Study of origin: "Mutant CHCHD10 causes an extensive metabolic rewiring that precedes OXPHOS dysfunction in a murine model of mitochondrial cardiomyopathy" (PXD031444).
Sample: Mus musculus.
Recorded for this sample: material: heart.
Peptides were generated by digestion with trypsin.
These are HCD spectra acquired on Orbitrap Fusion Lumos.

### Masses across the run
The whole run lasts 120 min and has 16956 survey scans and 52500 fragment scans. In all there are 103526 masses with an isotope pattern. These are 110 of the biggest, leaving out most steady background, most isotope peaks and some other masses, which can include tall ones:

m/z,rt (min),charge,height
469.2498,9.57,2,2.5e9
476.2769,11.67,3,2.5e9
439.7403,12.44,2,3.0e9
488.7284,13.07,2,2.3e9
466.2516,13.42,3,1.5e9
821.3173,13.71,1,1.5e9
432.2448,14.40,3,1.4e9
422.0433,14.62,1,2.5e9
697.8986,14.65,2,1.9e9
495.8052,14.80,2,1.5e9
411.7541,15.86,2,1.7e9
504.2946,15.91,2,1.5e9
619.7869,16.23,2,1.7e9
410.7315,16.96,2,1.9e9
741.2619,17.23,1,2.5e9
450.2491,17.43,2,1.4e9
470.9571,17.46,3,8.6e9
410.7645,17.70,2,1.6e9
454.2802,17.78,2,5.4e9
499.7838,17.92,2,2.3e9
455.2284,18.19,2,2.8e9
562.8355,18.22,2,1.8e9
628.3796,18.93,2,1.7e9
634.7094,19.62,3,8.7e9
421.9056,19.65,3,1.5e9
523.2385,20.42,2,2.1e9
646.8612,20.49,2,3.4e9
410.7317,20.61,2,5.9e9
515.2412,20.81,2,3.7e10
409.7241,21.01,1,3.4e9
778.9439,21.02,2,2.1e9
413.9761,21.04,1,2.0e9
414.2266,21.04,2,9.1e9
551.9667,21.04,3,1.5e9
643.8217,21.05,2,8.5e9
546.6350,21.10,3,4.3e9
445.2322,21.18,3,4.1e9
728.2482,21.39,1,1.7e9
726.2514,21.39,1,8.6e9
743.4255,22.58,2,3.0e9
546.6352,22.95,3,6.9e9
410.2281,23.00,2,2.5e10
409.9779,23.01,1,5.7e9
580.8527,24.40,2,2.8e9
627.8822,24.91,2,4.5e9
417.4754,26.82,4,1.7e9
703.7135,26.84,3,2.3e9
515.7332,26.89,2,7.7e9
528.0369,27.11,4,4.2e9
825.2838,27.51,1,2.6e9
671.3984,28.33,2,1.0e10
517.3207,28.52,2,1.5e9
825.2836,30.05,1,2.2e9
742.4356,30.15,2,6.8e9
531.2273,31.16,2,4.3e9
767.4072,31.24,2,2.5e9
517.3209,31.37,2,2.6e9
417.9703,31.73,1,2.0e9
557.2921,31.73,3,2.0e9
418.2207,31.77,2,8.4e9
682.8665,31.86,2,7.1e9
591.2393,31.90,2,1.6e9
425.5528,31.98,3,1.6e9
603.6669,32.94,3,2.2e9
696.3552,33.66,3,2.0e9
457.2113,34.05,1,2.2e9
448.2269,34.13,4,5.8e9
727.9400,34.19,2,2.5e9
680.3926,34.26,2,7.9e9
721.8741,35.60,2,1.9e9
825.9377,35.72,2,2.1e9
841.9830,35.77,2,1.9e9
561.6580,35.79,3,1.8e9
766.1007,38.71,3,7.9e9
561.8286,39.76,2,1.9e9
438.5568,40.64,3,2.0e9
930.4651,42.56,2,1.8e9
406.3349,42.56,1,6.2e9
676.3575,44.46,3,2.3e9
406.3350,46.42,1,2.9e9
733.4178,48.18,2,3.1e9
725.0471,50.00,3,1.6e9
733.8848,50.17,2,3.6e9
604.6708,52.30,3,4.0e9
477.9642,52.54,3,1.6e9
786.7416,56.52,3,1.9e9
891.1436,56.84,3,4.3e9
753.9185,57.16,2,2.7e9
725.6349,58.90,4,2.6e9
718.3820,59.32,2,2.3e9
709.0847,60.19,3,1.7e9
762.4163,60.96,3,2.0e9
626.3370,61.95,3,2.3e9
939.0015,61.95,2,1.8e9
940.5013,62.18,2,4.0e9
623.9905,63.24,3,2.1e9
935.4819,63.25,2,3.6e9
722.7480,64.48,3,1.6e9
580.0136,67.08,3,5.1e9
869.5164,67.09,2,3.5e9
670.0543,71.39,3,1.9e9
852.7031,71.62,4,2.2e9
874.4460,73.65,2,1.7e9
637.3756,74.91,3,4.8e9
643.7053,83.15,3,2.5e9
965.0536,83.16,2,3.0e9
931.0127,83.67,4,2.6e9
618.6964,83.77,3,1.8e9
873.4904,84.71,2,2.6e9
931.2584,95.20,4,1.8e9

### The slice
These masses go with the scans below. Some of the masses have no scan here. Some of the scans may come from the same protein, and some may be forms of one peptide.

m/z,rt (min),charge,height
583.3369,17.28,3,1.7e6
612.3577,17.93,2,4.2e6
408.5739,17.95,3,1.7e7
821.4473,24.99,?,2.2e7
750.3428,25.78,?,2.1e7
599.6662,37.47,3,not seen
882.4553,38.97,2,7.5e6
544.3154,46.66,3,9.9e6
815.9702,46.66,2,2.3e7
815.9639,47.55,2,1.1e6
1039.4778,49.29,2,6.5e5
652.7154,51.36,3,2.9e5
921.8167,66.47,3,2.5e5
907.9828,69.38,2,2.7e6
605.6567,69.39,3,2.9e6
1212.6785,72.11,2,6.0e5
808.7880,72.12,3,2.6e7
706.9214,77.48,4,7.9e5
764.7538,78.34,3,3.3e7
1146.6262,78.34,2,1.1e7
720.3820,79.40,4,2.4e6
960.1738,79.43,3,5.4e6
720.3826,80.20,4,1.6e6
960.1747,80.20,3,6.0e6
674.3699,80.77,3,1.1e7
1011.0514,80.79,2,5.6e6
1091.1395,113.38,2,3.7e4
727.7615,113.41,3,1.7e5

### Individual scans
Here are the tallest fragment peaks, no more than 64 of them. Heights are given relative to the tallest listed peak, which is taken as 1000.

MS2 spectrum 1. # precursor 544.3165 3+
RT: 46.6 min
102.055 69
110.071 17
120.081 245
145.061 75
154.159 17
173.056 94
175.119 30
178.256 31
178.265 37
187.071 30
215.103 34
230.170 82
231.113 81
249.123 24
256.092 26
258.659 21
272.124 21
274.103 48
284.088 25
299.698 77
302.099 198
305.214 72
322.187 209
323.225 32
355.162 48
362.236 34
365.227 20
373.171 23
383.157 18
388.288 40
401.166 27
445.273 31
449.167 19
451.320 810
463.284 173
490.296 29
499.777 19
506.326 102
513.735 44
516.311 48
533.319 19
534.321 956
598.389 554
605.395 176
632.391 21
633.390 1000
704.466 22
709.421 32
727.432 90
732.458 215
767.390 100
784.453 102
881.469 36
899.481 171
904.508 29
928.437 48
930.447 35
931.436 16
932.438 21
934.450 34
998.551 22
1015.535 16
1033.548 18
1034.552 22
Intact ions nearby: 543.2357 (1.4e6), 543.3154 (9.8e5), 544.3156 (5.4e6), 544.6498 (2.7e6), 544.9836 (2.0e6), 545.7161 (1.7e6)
Peaks accounted for:
ion	m/z
imm. E	102.055
imm. F	120.081
internal N(deam)G-CO	145.061
internal N(deam)G	173.056
internal GE	187.071
internal VN(deam)	215.103
internal VN(deam)G	272.124
internal N(deam)GE-H2O	284.088
y2++	299.698
internal N(deam)GE	302.099
intact tag	305.214
b1	362.236
internal VN(deam)GE	401.166
b2-H2O	445.273
internal N(deam)GEF	449.167
y1	451.320
b2	463.284
y6++	499.777
a3	506.326
b3-H2O	516.311
b3	534.321
y2	598.389
a4	605.395
b4	633.390
a5	704.466
y3-H2O	709.421
y3	727.432
b5	732.458
y4	784.453
y5-H2O	881.469
y5	899.481
b7	904.508
y6	998.551
b8-H2O	1015.535
b8	1033.548
b8 13C	1034.552
Sequences that fit: {"(tmtpro)-GTAVVN(deam)GEFK(tmtpro)": "99%"}
Source protein: Thioredoxin-dependent peroxide reductase, mitochondrial (Prdx3, P20108)

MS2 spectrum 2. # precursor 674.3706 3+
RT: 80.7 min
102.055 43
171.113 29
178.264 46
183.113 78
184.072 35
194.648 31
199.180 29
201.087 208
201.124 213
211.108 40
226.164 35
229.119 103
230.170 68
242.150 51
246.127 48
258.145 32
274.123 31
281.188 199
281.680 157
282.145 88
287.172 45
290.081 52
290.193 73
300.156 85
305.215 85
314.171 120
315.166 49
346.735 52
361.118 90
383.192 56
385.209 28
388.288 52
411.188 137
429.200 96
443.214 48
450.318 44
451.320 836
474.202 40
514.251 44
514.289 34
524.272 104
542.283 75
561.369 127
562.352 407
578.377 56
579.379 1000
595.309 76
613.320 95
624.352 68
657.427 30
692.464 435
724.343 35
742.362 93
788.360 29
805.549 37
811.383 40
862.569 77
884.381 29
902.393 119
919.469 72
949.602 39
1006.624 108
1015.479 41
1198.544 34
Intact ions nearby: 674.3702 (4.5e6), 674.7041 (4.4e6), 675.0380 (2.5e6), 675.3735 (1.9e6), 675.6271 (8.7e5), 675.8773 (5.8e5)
Peaks accounted for:
ion	m/z
a1	102.055
internal VA	171.113
internal AE	201.087
a2	201.124
b2-H2O	211.108
y1++	226.164
b2	229.119
internal IQ	242.150
internal C(cam)I-CO	246.127
internal IGS	258.145
internal C(cam)I	274.123
y2-NH3++	281.680
b3-H2O	282.145
internal EC(cam)	290.081
y2++	290.193
b3	300.156
intact tag	305.215
internal AEL	314.171
internal IGSG	315.166
y3++	346.735
internal AEC(cam)	361.118
internal AELA	385.209
b4-H2O	411.188
b4	429.200
internal ELAE	443.214
y1	451.320
internal LAEC(cam)	474.202
a5	514.289
b5-H2O	524.272
b5	542.283
y2-H2O	561.369
y2-NH3	562.352
y2	579.379
b6-H2O	595.309
b6	613.320
y3	692.464
b7	742.362
y4	805.549
y5	862.569
b8-H2O	884.381
b8	902.393
y6	949.602
y7	1006.624
b9	1015.479
b12-H2O	1198.544
Sequences that fit: {"EVAELAEC(cam)IGSGLIQK(tmtpro)": "99%"}
Source protein: Long-chain-fatty-acid--CoA ligase 1 (Acsl1, P41216)

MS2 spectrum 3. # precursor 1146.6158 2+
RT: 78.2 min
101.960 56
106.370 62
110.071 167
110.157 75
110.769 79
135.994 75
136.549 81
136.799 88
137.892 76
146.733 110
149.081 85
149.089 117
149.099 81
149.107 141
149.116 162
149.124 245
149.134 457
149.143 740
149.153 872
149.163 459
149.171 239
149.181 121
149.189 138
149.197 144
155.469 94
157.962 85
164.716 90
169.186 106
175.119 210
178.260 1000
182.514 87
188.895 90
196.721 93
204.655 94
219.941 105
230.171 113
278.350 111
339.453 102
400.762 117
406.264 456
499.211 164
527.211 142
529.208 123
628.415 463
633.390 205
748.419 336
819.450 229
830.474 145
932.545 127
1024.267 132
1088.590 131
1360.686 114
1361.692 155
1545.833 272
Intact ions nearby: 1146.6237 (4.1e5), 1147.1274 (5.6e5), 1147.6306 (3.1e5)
Peaks accounted for:
ion	m/z
y1	175.119
b1	406.264
y6	628.415
b3	633.390
b4	748.419
b5	819.450
y8	830.474
b6	932.545
b8-H2O	1088.590
Sequences that fit: {"(tmtpro)-TVQDALSSVQESDIAVVAR": "90%"}
Source protein: Apolipoprotein C-III (Apoc3, P33622)

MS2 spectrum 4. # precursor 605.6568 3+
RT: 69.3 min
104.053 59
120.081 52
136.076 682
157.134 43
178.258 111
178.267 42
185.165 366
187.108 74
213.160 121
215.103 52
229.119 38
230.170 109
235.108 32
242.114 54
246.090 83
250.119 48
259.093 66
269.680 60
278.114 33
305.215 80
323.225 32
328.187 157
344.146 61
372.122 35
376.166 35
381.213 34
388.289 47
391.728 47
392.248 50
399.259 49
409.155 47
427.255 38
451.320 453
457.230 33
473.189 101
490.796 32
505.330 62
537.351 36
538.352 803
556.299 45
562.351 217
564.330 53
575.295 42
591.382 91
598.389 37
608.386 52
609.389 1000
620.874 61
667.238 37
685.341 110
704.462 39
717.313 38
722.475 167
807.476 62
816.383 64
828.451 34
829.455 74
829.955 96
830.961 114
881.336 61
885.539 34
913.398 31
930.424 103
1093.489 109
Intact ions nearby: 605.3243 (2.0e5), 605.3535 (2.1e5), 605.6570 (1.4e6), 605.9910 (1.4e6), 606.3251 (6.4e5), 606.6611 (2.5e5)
Peaks accounted for:
ion	m/z
imm. M	104.053
imm. Y	136.076
a2	185.165
internal VD-CO	187.108
b2	213.160
internal VD	215.103
internal VE	229.119
internal MN	246.090
internal NY-CO	250.119
internal EE	259.093
y2++	269.680
internal NY	278.114
intact tag	305.215
b3	328.187
internal DVE	344.146
a4	399.259
internal MNY	409.155
b4	427.255
y1	451.320
internal DVEE	473.189
y2	538.352
b5	556.299
y3-H2O	591.382
y3	609.389
b6	685.341
y4-H2O	704.462
y4	722.475
b7	816.383
y5	885.539
b8-NH3	913.398
b8	930.424
b9	1093.489
Sequences that fit: {"LVDVEEMNYLASK(tmtpro)": "99%"}
Source protein: Long-chain-fatty-acid--CoA ligase 1 (Acsl1, P41216)

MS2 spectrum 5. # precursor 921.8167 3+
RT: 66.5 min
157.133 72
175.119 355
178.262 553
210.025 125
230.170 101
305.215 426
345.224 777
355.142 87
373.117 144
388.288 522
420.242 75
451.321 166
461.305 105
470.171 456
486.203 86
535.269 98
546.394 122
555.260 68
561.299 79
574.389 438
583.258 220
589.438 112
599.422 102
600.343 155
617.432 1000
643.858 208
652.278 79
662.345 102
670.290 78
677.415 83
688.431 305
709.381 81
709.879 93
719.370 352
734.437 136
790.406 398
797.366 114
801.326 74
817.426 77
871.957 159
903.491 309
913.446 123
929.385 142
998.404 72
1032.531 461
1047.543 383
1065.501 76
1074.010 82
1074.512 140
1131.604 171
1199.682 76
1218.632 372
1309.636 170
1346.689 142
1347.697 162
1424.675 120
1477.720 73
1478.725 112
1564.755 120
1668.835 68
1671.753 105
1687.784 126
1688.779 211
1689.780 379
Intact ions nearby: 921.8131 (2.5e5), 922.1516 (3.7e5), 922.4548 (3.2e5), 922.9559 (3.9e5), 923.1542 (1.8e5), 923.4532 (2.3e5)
Peaks accounted for:
ion	m/z
a2	157.133
y1	175.119
intact tag	305.215
y3	345.224
internal PPC(cam)	355.142
internal PC(cam)D	373.117
internal PPC(cam)D	470.171
internal PC(cam)DL	486.203
internal LK(tmtpro)	546.394
y5	561.299
internal PPC(cam)DL	583.258
a3	589.438
b3-H2O	599.422
b8++	600.343
b3	617.432
b9++	643.858
y6	662.345
internal PPC(cam)DLS	670.290
b10++	709.381
b10++ 13C	709.879
y7	719.370
y8	790.406
y9	903.491
y10	1032.531
y20-NH3++	1065.501
y20++	1074.010
y20++ 13C	1074.512
y11	1131.604
b8	1199.682
y12	1218.632
y13	1346.689
y13 13C	1347.697
y14	1477.720
y14 13C	1478.725
y15	1564.755
Sequences that fit: {"ALK(tmtpro)PPC(cam)DLSMQSVEIAGTTDGIR": "99%"}
Source protein: Long-chain-fatty-acid--CoA ligase 1 (Acsl1, P41216)

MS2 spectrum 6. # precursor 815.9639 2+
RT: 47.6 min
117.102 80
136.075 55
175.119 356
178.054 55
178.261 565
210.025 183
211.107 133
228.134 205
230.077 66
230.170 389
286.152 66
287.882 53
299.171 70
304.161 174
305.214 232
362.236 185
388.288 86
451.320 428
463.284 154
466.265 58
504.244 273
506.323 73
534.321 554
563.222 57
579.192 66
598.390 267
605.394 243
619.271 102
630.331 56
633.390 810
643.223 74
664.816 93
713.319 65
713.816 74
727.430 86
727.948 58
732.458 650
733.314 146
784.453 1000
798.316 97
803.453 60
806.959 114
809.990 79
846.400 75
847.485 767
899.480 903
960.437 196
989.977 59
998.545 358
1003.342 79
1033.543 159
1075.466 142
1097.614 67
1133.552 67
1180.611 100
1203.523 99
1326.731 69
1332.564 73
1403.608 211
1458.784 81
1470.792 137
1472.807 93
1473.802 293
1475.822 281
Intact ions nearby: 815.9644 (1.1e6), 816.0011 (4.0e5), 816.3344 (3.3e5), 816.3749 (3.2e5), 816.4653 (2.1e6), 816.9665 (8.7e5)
Same neutral mass as scan 1, at another charge. Shared peaks include scan 1's b5, b8, y1, y2, y3, y4, y5 and y6.
Peaks accounted for:
ion	m/z
intact tag	305.214
b1	362.236
y1	451.320
b2	463.284
a3	506.323
b3	534.321
y2	598.390
a4	605.394
b4	633.390
y3	727.430
b5	732.458
y4	784.453
precursor-H2O++	806.959
b6	847.485
y5	899.480
y6	998.545
b8	1033.543
y7	1097.614
b9	1180.611
Sequences that fit: {"(tmtpro)-GTAVVN(deam)GEFK(tmtpro)": "90%"}
Source protein: Thioredoxin-dependent peroxide reductase, mitochondrial (Prdx3, P20108)

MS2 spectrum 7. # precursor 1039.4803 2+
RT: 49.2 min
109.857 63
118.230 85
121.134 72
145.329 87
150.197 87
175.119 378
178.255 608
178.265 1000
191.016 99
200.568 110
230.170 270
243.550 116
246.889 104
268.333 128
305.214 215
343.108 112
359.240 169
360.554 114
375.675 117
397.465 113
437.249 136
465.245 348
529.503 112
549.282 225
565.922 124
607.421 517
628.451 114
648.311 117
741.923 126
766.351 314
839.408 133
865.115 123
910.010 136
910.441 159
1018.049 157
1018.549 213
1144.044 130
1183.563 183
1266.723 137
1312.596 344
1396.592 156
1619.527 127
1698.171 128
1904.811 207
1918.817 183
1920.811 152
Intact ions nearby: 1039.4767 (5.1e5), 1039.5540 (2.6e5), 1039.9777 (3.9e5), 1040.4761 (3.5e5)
Peaks accounted for:
ion	m/z
y1	175.119
intact tag	305.214
a1	437.249
b1	465.245
y5-NH3	648.311
b3	766.351
y7	839.408
y8	910.441
y10	1183.563
y11	1312.596
Sequences that fit: {"(tmtpro)-C(cam)WDEC(cam)IASSQYQAR": "75%"}
Source protein: Xanthine dehydrogenase/oxidase (Xdh, Q00519), if the peptide is right

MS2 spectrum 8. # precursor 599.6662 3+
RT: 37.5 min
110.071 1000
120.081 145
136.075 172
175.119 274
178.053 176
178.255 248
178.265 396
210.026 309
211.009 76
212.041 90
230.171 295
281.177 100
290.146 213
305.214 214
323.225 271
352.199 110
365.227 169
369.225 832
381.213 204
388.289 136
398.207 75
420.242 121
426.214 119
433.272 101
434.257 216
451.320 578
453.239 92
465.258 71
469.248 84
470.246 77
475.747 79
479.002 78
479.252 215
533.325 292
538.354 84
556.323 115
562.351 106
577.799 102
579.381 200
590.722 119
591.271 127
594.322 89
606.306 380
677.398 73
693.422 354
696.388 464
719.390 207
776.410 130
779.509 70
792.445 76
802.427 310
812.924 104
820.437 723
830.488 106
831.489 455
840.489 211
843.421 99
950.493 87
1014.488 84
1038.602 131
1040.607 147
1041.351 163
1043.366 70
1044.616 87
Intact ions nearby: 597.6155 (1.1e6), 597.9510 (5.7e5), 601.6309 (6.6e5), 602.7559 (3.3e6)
Peaks accounted for:
ion	m/z
imm. H	110.071
imm. F	120.081
intact tag	305.214
internal LTH	352.199
b1	434.257
y1	451.320
b6-H2O++	470.246
b6++	479.252
y2-NH3	562.351
y2	579.381
b3	606.306
y3	693.422
b4	719.390
a5	792.445
b5-H2O	802.427
b5	820.437
y4	840.489
Sequences that fit: {"(tmtpro)-EGDLTHFNQK(tmtpro)": "99%"}
Source protein: Xanthine dehydrogenase/oxidase (Xdh, Q00519)

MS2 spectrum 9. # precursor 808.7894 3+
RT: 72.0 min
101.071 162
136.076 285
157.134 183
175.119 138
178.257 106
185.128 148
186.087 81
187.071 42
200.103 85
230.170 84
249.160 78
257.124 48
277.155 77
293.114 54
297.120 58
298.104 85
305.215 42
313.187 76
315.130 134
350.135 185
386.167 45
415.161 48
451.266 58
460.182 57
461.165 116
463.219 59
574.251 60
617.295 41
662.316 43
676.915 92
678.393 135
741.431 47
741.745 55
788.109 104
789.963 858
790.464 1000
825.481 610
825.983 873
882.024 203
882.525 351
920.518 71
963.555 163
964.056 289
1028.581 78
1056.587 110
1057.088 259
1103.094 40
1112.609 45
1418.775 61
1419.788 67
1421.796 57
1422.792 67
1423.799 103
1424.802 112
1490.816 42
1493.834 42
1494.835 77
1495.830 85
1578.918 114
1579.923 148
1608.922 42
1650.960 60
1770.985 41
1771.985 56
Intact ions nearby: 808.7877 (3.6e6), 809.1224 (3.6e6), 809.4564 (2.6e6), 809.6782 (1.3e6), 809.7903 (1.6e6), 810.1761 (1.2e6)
Peaks accounted for:
ion	m/z
imm. Q	101.071
imm. Y	136.076
a2	157.134
y1	175.119
b2	185.128
internal AQG	257.124
internal QGE-H2O	297.120
intact tag	305.215
b3	313.187
internal QGE	315.130
internal GEY	350.135
internal AQGE	386.167
y3	451.266
internal GEYI	463.219
b6	662.316
y8++	676.915
y5	678.393
y9++	741.431
y10++	789.963
y10++ 13C	790.464
y11++	825.481
y11++ 13C	825.983
y12++	882.024
y12++ 13C	882.525
y7	920.518
y13++	963.555
y13++ 13C	964.056
y15++	1056.587
y15++ 13C	1057.088
y10	1578.918
y10 13C	1579.923
Sequences that fit: {"LAQGEYIAPEK(tmtpro)IENIYLR": "99%"}
Source protein: Long-chain-fatty-acid--CoA ligase 1 (Acsl1, P41216)

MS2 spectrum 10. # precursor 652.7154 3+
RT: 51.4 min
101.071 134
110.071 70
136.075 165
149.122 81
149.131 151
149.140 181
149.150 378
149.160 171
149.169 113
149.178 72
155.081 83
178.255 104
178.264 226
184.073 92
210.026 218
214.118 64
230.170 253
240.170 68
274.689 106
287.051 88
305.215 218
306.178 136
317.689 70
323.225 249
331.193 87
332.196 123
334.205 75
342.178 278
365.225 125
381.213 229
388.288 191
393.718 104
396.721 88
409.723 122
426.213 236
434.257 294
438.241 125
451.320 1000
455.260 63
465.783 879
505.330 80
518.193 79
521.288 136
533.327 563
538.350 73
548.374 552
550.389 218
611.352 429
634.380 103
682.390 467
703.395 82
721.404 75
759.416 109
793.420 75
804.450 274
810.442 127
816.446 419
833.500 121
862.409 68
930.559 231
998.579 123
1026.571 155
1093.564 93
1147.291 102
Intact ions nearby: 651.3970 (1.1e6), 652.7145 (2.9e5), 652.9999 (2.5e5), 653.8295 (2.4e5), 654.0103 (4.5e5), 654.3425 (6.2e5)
Peaks accounted for:
ion	m/z
y2++	274.689
intact tag	305.215
b1	434.257
y1	451.320
y6++	465.783
a2	505.330
b2	533.327
y2	548.374
y11-H2O++	703.395
b4	759.416
b5	816.446
y5	833.500
y6	930.559
a7	998.579
b7	1026.571
Sequences that fit: {"(tmtpro)-EVPEGPIPPSTPK(tmtpro)": "99%"}
Source protein: Beta-galactosidase (Glb1, P23780)

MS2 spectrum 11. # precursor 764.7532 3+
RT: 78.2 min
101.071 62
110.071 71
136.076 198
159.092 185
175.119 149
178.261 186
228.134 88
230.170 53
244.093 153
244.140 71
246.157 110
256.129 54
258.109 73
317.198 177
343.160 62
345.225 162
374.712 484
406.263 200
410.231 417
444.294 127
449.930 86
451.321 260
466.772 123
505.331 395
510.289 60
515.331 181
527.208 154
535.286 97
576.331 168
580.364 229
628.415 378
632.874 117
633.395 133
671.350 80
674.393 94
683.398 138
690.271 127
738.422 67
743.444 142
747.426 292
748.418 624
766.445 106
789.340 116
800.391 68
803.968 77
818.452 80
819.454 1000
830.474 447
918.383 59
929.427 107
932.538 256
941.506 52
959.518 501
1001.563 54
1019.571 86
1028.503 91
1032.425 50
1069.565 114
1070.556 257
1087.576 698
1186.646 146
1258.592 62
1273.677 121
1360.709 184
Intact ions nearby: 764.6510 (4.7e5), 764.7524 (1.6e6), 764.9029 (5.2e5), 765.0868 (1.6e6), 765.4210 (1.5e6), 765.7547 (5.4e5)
Same neutral mass as scan 3, at another charge and at about the same time. The peaks in common include that scan's b1, b3, b4, b5, b6, y1, y6 and y8.
Peaks accounted for:
ion	m/z
imm. Q	101.071
y1	175.119
internal VQ	228.134
internal QD	244.093
y2	246.157
internal QE	258.109
internal VQD	343.160
y3	345.225
b1	406.263
y4	444.294
b2	505.331
y5	515.331
y10-H2O++	535.286
y6	628.415
b3	633.395
y7	743.444
b4	748.418
b5	819.454
y8	830.474
b6	932.538
y9-H2O	941.506
y9	959.518
b7-H2O	1001.563
b7	1019.571
y10-H2O	1069.565
y10-NH3	1070.556
y10	1087.576
y11	1186.646
y12	1273.677
y13	1360.709
Sequences that fit: {"(tmtpro)-TVQDALSSVQESDIAVVAR": "99%"}
Source protein: Apolipoprotein C-III (Apoc3, P33622)

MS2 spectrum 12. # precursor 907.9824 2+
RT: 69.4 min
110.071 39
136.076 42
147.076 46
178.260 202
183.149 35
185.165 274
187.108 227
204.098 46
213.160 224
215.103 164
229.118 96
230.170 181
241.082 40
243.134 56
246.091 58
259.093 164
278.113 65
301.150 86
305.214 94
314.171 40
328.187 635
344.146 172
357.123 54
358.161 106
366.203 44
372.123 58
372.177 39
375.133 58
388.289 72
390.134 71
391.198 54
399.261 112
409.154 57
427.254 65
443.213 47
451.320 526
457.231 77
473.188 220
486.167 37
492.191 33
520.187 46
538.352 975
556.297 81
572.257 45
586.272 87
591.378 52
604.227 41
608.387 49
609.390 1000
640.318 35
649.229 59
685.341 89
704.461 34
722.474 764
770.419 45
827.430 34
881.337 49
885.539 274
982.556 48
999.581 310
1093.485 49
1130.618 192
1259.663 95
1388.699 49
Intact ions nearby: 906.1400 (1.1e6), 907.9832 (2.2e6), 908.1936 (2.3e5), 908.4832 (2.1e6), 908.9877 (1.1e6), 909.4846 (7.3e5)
The same neutral mass as scan 4, at another charge and at about the same time. Shared peaks include scan 4's b5, b6, b9, y1, y2, y3, y4 and y5.
Peaks accounted for:
ion	m/z
imm. Y	136.076
a2	185.165
internal VD-CO	187.108
b2	213.160
internal VD	215.103
internal VE	229.118
internal EE-H2O	241.082
internal MN	246.091
internal EE	259.093
internal NY	278.113
intact tag	305.214
internal VDV	314.171
b3	328.187
internal DVE	344.146
internal EMN-H2O	357.123
internal VEE	358.161
internal EEM-H2O	372.123
internal EMN	375.133
internal EEM	390.134
internal NYL	391.198
a4	399.261
internal MNY	409.154
b4	427.254
internal VDVE	443.213
y1	451.320
internal DVEE	473.188
y2	538.352
b5	556.297
y3-H2O	591.378
y3	609.390
b6	685.341
y4-H2O	704.461
y4	722.474
y5	885.539
y6-NH3	982.556
y6	999.581
b9	1093.485
y7	1130.618
y8	1259.663
y9	1388.699
Sequences that fit: {"LVDVEEMNYLASK(tmtpro)": "99%"}
Source protein: Long-chain-fatty-acid--CoA ligase 1 (Acsl1, P41216)

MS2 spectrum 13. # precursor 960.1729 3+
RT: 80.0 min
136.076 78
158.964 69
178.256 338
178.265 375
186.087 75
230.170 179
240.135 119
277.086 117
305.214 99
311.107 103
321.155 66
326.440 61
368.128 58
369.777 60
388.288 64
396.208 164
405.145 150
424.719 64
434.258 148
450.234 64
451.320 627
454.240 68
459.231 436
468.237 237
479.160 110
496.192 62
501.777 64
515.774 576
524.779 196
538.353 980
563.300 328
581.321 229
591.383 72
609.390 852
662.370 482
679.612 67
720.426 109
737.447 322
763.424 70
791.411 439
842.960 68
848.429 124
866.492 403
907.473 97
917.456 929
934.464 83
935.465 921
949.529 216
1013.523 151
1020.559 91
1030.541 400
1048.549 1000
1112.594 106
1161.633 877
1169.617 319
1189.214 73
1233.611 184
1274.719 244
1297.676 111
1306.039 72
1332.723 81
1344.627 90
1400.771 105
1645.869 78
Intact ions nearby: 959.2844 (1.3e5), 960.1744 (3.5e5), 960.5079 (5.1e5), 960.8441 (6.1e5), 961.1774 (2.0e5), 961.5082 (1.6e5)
Peaks accounted for:
ion	m/z
imm. Y	136.076
internal QG	186.087
internal M(ox)E	277.086
intact tag	305.214
internal YM(ox)	311.107
internal GYM(ox)	368.128
internal M(ox)EQ	405.145
b1	434.258
y1	451.320
y2	538.353
b2	563.300
y3-H2O	591.383
y3	609.390
b3	662.370
y4-NH3	720.426
y4	737.447
b4	791.411
b5	848.429
y5	866.492
y14-NH3++	907.473
b6-H2O	917.456
b6	935.465
y6-CH4SO	949.529
y6	1013.523
a7	1020.559
b7-H2O	1030.541
b7	1048.549
y7-CH4SO	1112.594
b8	1161.633
y8-CH4SO	1169.617
y8	1233.611
b9	1274.719
y9-CH4SO	1297.676
b11-H2O	1400.771
Sequences that fit: {"(tmtpro)-EEVEGSLLLGSVQGYM(ox)EQASK(tmtpro)": "99%"}
Source protein: Apolipoprotein C-III (Apoc3, P33622)

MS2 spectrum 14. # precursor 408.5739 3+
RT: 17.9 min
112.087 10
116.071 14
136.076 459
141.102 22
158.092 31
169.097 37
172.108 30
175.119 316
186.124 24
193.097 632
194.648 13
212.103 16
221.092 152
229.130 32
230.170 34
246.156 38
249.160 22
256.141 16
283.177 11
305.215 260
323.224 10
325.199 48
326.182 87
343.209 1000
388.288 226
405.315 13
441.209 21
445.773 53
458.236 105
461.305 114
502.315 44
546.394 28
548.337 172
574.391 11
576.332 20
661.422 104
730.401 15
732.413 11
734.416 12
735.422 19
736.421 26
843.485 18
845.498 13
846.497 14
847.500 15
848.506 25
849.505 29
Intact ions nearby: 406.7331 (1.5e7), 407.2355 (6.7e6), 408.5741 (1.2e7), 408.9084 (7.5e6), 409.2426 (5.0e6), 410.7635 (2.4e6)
Peaks accounted for:
ion	m/z
imm. R-NH3	112.087
imm. Y	136.076
internal PA-CO	141.102
y1-NH3	158.092
internal PA	169.097
y3++	172.108
y1	175.119
a2	193.097
b2	221.092
y2-NH3	229.130
y2	246.156
intact tag	305.215
y3-H2O	325.199
y3-NH3	326.182
y3	343.209
y4-NH3	441.209
y5++	445.773
y4	458.236
y6++	502.315
internal LK(tmtpro)	546.394
internal K(tmtpro)D	548.337
internal LK(tmtpro)D	661.422
Sequences that fit: {"GYLK(tmtpro)DPAR": "99%"}
Source protein: Long-chain-fatty-acid--CoA ligase 1 (Acsl1, P41216)

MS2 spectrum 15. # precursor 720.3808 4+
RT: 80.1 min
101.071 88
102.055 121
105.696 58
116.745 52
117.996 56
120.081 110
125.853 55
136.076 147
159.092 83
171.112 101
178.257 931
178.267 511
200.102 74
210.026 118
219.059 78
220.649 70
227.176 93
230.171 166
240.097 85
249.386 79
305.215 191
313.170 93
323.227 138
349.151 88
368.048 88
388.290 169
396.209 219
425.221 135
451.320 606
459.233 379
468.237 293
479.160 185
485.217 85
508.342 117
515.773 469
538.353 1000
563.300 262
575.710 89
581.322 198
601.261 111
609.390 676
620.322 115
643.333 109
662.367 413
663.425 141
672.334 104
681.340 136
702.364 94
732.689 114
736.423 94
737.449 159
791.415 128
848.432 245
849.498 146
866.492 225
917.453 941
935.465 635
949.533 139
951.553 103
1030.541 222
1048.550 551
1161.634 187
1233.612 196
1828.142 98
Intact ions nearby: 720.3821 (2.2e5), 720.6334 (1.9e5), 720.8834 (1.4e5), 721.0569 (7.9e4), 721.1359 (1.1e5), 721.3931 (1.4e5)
Same neutral mass as scan 13, in a different charge state and at about the same time. The peaks in common include scan 13's b7, b8, y1, y2, y3, y4, y5 and y8.
Peaks accounted for:
ion	m/z
imm. Q	101.071
imm. E	102.055
imm. Y	136.076
internal LG	171.112
internal QA	200.102
internal LL	227.176
intact tag	305.215
internal QGY	349.151
y1	451.320
y2	538.353
b2	563.300
y3	609.390
b3	662.367
y9-H2O++	672.334
y9++	681.340
y4	737.449
b4	791.415
b5	848.432
y5	866.492
b6-H2O	917.453
b6	935.465
y6-CH4SO	949.533
b7-H2O	1030.541
b7	1048.550
b8	1161.634
y8	1233.612
Sequences that fit: {"(tmtpro)-EEVEGSLLLGSVQGYM(ox)EQASK(tmtpro)": "99%"}
Source protein: Apolipoprotein C-III (Apoc3, P33622)

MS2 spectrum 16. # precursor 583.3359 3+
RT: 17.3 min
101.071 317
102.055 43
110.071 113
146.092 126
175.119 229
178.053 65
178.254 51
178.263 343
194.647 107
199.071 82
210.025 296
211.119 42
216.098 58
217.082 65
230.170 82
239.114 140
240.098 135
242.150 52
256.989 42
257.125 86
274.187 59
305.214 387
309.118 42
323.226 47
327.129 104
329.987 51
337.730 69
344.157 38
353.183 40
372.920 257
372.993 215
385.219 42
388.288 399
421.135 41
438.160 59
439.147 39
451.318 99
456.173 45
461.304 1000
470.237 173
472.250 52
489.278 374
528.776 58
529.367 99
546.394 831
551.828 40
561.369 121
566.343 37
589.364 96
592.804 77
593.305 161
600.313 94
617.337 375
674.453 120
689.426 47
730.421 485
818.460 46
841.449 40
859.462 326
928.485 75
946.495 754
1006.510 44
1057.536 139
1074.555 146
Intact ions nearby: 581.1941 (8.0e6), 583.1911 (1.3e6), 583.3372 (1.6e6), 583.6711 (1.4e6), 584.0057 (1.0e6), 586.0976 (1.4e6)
Peaks accounted for:
ion	m/z
imm. Q	101.071
imm. E	102.055
y1	175.119
internal SE-H2O	199.071
internal QS	216.098
internal SE	217.082
internal LQ	242.150
internal QQ	257.125
y2	274.187
intact tag	305.214
b3++	337.730
internal QQS	344.157
y3-NH3	385.219
y4-NH3	472.250
y4	489.278
y9-H2O++	528.776
b2-NH3	529.367
b2	546.394
internal K(tmtpro)Q	561.369
b7++	566.343
y10-H2O++	592.804
y5-NH3	600.313
y5	617.337
b3	674.453
internal K(tmtpro)QQ	689.426
y6	730.421
y7-H2O	841.449
y7	859.462
y8-H2O	928.485
y8	946.495
y9-NH3	1057.536
y9	1074.555
Sequences that fit: {"LK(tmtpro)QQSELQSQVR": "99%"}
Source protein: LIM and SH3 domain protein 1 (Lasp1, Q61792)

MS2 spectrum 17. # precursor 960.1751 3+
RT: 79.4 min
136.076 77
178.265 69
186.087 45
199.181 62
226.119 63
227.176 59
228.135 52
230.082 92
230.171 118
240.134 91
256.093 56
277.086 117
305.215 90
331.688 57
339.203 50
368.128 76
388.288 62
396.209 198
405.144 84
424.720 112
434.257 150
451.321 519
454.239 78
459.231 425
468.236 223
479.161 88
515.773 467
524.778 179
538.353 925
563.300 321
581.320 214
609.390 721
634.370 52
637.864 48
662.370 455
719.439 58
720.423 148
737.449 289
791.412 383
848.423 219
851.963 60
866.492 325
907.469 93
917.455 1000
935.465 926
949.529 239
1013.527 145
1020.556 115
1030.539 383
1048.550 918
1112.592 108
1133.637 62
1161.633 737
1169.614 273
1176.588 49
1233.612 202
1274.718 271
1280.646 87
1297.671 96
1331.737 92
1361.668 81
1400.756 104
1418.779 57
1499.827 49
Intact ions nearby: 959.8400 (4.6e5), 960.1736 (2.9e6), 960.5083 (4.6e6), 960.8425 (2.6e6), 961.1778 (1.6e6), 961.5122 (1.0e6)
The same precursor as scan 13. The peaks in common include scan 13's b9, y1, y2, y3, y4, y5, y6 and y8.
Peaks accounted for:
ion	m/z
imm. Y	136.076
internal QG	186.087
internal LL-CO	199.181
internal LL	227.176
internal VQ	228.135
internal M(ox)E	277.086
intact tag	305.215
internal GYM(ox)	368.128
internal M(ox)EQ	405.144
b1	434.257
y1	451.321
y2	538.353
b2	563.300
y3	609.390
a3	634.370
b3	662.370
y4-H2O	719.439
y4-NH3	720.423
y4	737.449
b4	791.412
y5	866.492
y14-NH3++	907.469
b6-H2O	917.455
b6	935.465
y6-CH4SO	949.529
y6	1013.527
a7	1020.556
b7-H2O	1030.539
b7	1048.550
y7-CH4SO	1112.592
a8	1133.637
b8	1161.633
y8-CH4SO	1169.614
y7	1176.588
y8	1233.612
b9	1274.718
y9-CH4SO	1297.671
b10	1331.737
y9	1361.668
b11-H2O	1400.756
b11	1418.779
b12-H2O	1499.827
Sequences that fit: {"(tmtpro)-EEVEGSLLLGSVQGYM(ox)EQASK(tmtpro)": "99%"}
Source protein: Apolipoprotein C-III (Apoc3, P33622)

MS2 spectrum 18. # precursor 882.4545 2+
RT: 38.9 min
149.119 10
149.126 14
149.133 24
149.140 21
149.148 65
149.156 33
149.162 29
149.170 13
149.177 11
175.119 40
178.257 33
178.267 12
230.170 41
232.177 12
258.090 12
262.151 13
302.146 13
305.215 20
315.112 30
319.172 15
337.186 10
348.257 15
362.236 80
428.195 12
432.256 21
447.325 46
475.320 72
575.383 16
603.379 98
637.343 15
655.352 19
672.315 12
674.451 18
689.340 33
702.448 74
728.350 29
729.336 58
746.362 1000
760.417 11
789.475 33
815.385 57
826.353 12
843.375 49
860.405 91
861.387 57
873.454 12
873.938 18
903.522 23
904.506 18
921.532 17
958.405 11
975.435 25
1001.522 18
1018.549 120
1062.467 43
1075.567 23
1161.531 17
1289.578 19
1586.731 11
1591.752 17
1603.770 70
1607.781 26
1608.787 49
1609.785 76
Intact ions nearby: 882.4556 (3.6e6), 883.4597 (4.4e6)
Peaks accounted for:
ion	m/z
y1	175.119
internal PC(cam)	258.090
y2	262.151
y3-NH3	302.146
intact tag	305.215
internal GPC(cam)	315.112
y3	319.172
b1	362.236
internal GPC(cam)L	428.195
y4	432.256
a2	447.325
b2	475.320
a3	575.383
b3	603.379
y6-NH3	672.315
a4	674.451
y6	689.340
b4	702.448
y7-H2O	728.350
y7-NH3	729.336
y7	746.362
b5	789.475
y8-H2O	843.375
y8	861.387
precursor-H2O++	873.454
precursor-NH3++	873.938
b6	903.522
y9-NH3	958.405
y9	975.435
b7-NH3	1001.522
b7	1018.549
y10	1062.467
b8	1075.567
y11	1161.531
Sequences that fit: {"(tmtpro)-GIQVSNN(deam)GPC(cam)LGSR": "99%"}
Source protein: Long-chain-fatty-acid--CoA ligase 1 (Acsl1, P41216)

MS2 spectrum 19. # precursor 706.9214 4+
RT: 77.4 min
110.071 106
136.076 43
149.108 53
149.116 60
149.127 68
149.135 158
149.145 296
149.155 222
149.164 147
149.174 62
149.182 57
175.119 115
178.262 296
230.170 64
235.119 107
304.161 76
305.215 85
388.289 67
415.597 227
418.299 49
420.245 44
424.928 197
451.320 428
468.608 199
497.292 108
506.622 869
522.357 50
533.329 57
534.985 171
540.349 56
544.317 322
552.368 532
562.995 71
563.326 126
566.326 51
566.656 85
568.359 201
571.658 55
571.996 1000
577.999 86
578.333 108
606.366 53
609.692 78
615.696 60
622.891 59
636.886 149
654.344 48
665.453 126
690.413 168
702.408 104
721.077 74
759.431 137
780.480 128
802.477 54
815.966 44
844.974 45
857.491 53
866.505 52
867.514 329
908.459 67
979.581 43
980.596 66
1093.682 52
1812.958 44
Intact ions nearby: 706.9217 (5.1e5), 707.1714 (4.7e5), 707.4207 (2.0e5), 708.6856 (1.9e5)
Peaks accounted for:
ion	m/z
imm. H	110.071
intact tag	305.215
b7+++	424.928
y1	451.320
b8+++	468.608
b9+++	506.622
b10+++	544.317
y2	552.368
b6++	568.359
b11+++	577.999
b11+++ 13C	578.333
b12+++	615.696
b7++	636.886
y3	665.453
b8++	702.408
b9++	759.431
y4	780.480
b10++	815.966
b11-H2O++	857.491
y5	867.514
b13++	979.581
y6	980.596
y7	1093.682
Sequences that fit: {"(tmtpro)-K(tmtpro)NGGLGHMNITLLSDITK(tmtpro)": "99%"}
Source protein: Thioredoxin-dependent peroxide reductase, mitochondrial (Prdx3, P20108)

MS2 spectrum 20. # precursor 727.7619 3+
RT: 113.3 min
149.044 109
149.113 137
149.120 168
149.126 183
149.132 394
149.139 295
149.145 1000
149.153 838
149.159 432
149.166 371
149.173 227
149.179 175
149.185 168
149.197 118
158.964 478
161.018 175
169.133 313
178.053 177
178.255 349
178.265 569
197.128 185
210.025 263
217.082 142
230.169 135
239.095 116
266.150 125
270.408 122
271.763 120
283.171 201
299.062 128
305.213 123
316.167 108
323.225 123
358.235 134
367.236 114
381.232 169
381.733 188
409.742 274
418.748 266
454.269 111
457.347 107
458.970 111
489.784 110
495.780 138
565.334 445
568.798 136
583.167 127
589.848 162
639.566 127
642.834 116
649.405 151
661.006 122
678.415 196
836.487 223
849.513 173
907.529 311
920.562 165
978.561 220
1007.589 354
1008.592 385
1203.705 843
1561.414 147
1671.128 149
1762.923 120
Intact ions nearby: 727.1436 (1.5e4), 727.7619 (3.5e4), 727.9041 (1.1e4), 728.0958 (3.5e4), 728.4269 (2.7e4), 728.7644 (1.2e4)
Peaks accounted for:
ion	m/z
intact tag	305.213
y9-NH3++	495.780
b2	565.334
y5	649.405
b3	678.415
b5	836.487
y7	849.513
b6	907.529
y8	920.562
b7	978.561
y9	1007.589
y9 13C	1008.592
y11	1203.705
Sequences that fit: {"(tmtpro)-LM(ox)ITGAAPVSATVLTFLR": "99%"}
Source protein: Long-chain-fatty-acid--CoA ligase 1 (Acsl1, P41216)

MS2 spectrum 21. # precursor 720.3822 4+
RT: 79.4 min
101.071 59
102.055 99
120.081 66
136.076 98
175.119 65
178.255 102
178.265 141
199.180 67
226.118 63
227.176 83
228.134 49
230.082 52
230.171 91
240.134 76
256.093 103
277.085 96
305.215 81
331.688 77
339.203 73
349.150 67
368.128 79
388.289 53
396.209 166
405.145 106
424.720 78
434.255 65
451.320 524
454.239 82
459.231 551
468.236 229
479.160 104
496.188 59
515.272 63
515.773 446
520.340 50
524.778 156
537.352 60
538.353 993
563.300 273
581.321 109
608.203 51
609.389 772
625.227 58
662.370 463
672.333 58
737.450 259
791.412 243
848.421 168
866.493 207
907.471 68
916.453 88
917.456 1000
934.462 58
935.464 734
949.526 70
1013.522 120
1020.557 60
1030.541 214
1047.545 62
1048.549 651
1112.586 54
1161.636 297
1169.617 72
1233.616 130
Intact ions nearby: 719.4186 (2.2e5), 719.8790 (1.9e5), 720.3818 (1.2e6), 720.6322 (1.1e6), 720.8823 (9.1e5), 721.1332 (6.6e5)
Same neutral mass as scan 13, at another charge. Shared peaks include that scan's b8, y1, y2, y3, y4, y5, y6 and y8.
Peaks accounted for:
ion	m/z
imm. Q	101.071
imm. E	102.055
imm. Y	136.076
internal LL-CO	199.180
internal LL	227.176
internal VQ	228.134
internal M(ox)E	277.085
intact tag	305.215
internal QGY	349.150
internal GYM(ox)	368.128
internal M(ox)EQ	405.145
b1	434.255
y1	451.320
internal QGYM(ox)	496.188
y2-H2O	520.340
y2	538.353
b2	563.300
y3	609.389
b3	662.370
y9-H2O++	672.333
y4	737.450
b4	791.412
y5	866.493
y14-NH3++	907.471
b6-H2O	917.456
b6	935.464
y6-CH4SO	949.526
y6	1013.522
a7	1020.557
b7-H2O	1030.541
b7	1048.549
y7-CH4SO	1112.586
b8	1161.636
y8-CH4SO	1169.617
y8	1233.616
Sequences that fit: {"(tmtpro)-EEVEGSLLLGSVQGYM(ox)EQASK(tmtpro)": "99%"}
Source protein: Apolipoprotein C-III (Apoc3, P33622)

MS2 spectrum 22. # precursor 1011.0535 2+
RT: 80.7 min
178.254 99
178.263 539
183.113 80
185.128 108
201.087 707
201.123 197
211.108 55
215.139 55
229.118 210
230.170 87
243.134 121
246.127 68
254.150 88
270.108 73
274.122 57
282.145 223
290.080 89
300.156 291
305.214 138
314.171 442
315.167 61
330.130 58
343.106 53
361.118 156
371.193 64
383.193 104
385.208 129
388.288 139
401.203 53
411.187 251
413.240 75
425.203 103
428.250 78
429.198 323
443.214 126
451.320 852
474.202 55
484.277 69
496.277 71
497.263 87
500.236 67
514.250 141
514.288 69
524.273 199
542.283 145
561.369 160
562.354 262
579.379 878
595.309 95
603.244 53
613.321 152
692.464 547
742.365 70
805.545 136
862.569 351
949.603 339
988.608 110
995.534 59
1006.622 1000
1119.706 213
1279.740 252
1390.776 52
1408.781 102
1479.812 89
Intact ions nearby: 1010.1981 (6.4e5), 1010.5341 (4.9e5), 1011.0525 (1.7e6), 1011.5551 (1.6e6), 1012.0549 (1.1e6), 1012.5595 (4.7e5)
The same neutral mass as scan 2, in a different charge state and at about the same time. Shared peaks include scan 2's b7, y1, y2, y3, y4, y5, y6 and y7.
Peaks accounted for:
ion	m/z
internal LA	185.128
internal AE	201.087
a2	201.123
b2-H2O	211.108
internal EL-CO	215.139
b2	229.118
internal EL	243.134
internal C(cam)I-CO	246.127
internal C(cam)I	274.122
b3-H2O	282.145
internal EC(cam)	290.080
b3	300.156
intact tag	305.214
internal AEL	314.171
internal IGSG	315.167
internal AEC(cam)-H2O	343.106
internal AEC(cam)	361.118
internal AELA	385.208
a4	401.203
b4-H2O	411.187
internal VAEL	413.240
b4	429.198
internal ELAE	443.214
y1	451.320
internal LAEC(cam)	474.202
a5	514.288
b5-H2O	524.273
b5	542.283
y2-H2O	561.369
y2-NH3	562.354
y2	579.379
b6-H2O	595.309
b6	613.321
y3	692.464
b7	742.365
y4	805.545
y5	862.569
y6	949.603
y7-H2O	988.608
y7	1006.622
y8	1119.706
y9	1279.740
y10-H2O	1390.776
y10	1408.781
y11	1479.812
Sequences that fit: {"EVAELAEC(cam)IGSGLIQK(tmtpro)": "99%"}
Source protein: Long-chain-fatty-acid--CoA ligase 1 (Acsl1, P41216)

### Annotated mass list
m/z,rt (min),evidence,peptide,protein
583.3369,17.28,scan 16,LK(tmtpro)QQSELQSQVR,Lasp1
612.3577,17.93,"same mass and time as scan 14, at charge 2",GYLK(tmtpro)DPAR,Acsl1
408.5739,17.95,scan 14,GYLK(tmtpro)DPAR,Acsl1
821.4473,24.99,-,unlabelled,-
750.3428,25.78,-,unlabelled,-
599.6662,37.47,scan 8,(tmtpro)-EGDLTHFNQK(tmtpro),Xdh
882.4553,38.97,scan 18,(tmtpro)-GIQVSNN(deam)GPC(cam)LGSR,Acsl1
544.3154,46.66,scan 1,(tmtpro)-GTAVVN(deam)GEFK(tmtpro),Prdx3
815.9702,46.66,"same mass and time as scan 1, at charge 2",(tmtpro)-GTAVVN(deam)GEFK(tmtpro),Prdx3
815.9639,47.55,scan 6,(tmtpro)-GTAVVN(deam)GEFK(tmtpro),Prdx3
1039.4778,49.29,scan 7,(tmtpro)-C(cam)WDEC(cam)IASSQYQAR (uncertain),"Xdh, if the peptide is right"
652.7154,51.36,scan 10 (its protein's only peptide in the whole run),(tmtpro)-EVPEGPIPPSTPK(tmtpro),Glb1 (rests on one peptide)
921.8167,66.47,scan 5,ALK(tmtpro)PPC(cam)DLSMQSVEIAGTTDGIR,Acsl1
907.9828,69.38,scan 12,LVDVEEMNYLASK(tmtpro),Acsl1
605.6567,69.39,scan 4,LVDVEEMNYLASK(tmtpro),Acsl1
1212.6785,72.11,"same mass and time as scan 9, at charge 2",LAQGEYIAPEK(tmtpro)IENIYLR,Acsl1
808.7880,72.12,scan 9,LAQGEYIAPEK(tmtpro)IENIYLR,Acsl1
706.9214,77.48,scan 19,(tmtpro)-K(tmtpro)NGGLGHMNITLLSDITK(tmtpro),Prdx3
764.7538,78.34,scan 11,(tmtpro)-TVQDALSSVQESDIAVVAR,Apoc3
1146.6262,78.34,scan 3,(tmtpro)-TVQDALSSVQESDIAVVAR,Apoc3
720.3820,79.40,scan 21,(tmtpro)-EEVEGSLLLGSVQGYM(ox)EQASK(tmtpro),Apoc3
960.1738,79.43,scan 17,(tmtpro)-EEVEGSLLLGSVQGYM(ox)EQASK(tmtpro),Apoc3
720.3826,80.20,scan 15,(tmtpro)-EEVEGSLLLGSVQGYM(ox)EQASK(tmtpro),Apoc3
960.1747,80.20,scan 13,(tmtpro)-EEVEGSLLLGSVQGYM(ox)EQASK(tmtpro),Apoc3
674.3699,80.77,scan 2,EVAELAEC(cam)IGSGLIQK(tmtpro),Acsl1
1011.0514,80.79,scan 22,EVAELAEC(cam)IGSGLIQK(tmtpro),Acsl1
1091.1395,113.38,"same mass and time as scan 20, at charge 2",(tmtpro)-LM(ox)ITGAAPVSATVLTFLR,Acsl1
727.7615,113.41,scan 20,(tmtpro)-LM(ox)ITGAAPVSATVLTFLR,Acsl1

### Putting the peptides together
- Scans 1, 6 and 19: 2 peptides of Thioredoxin-dependent peroxide reductase, mitochondrial (Prdx3, P20108). These scans cover residues 75-84 and 150-167 of its 257 residues.
- Scans 2, 4, 5, 9, 12, 14, 18, 20 and 22: 7 peptides of Long-chain-fatty-acid--CoA ligase 1 (Acsl1, P41216). These scans cover residues 50-72, 100-113, 126-141, 431-448, 492-504, 519-526 and 563-580 of its 699 residues.
- Scans 3, 11, 13, 15, 17 and 21: 2 peptides of Apolipoprotein C-III (Apoc3, P33622). These scans cover residues 21-60 of its 99 residues.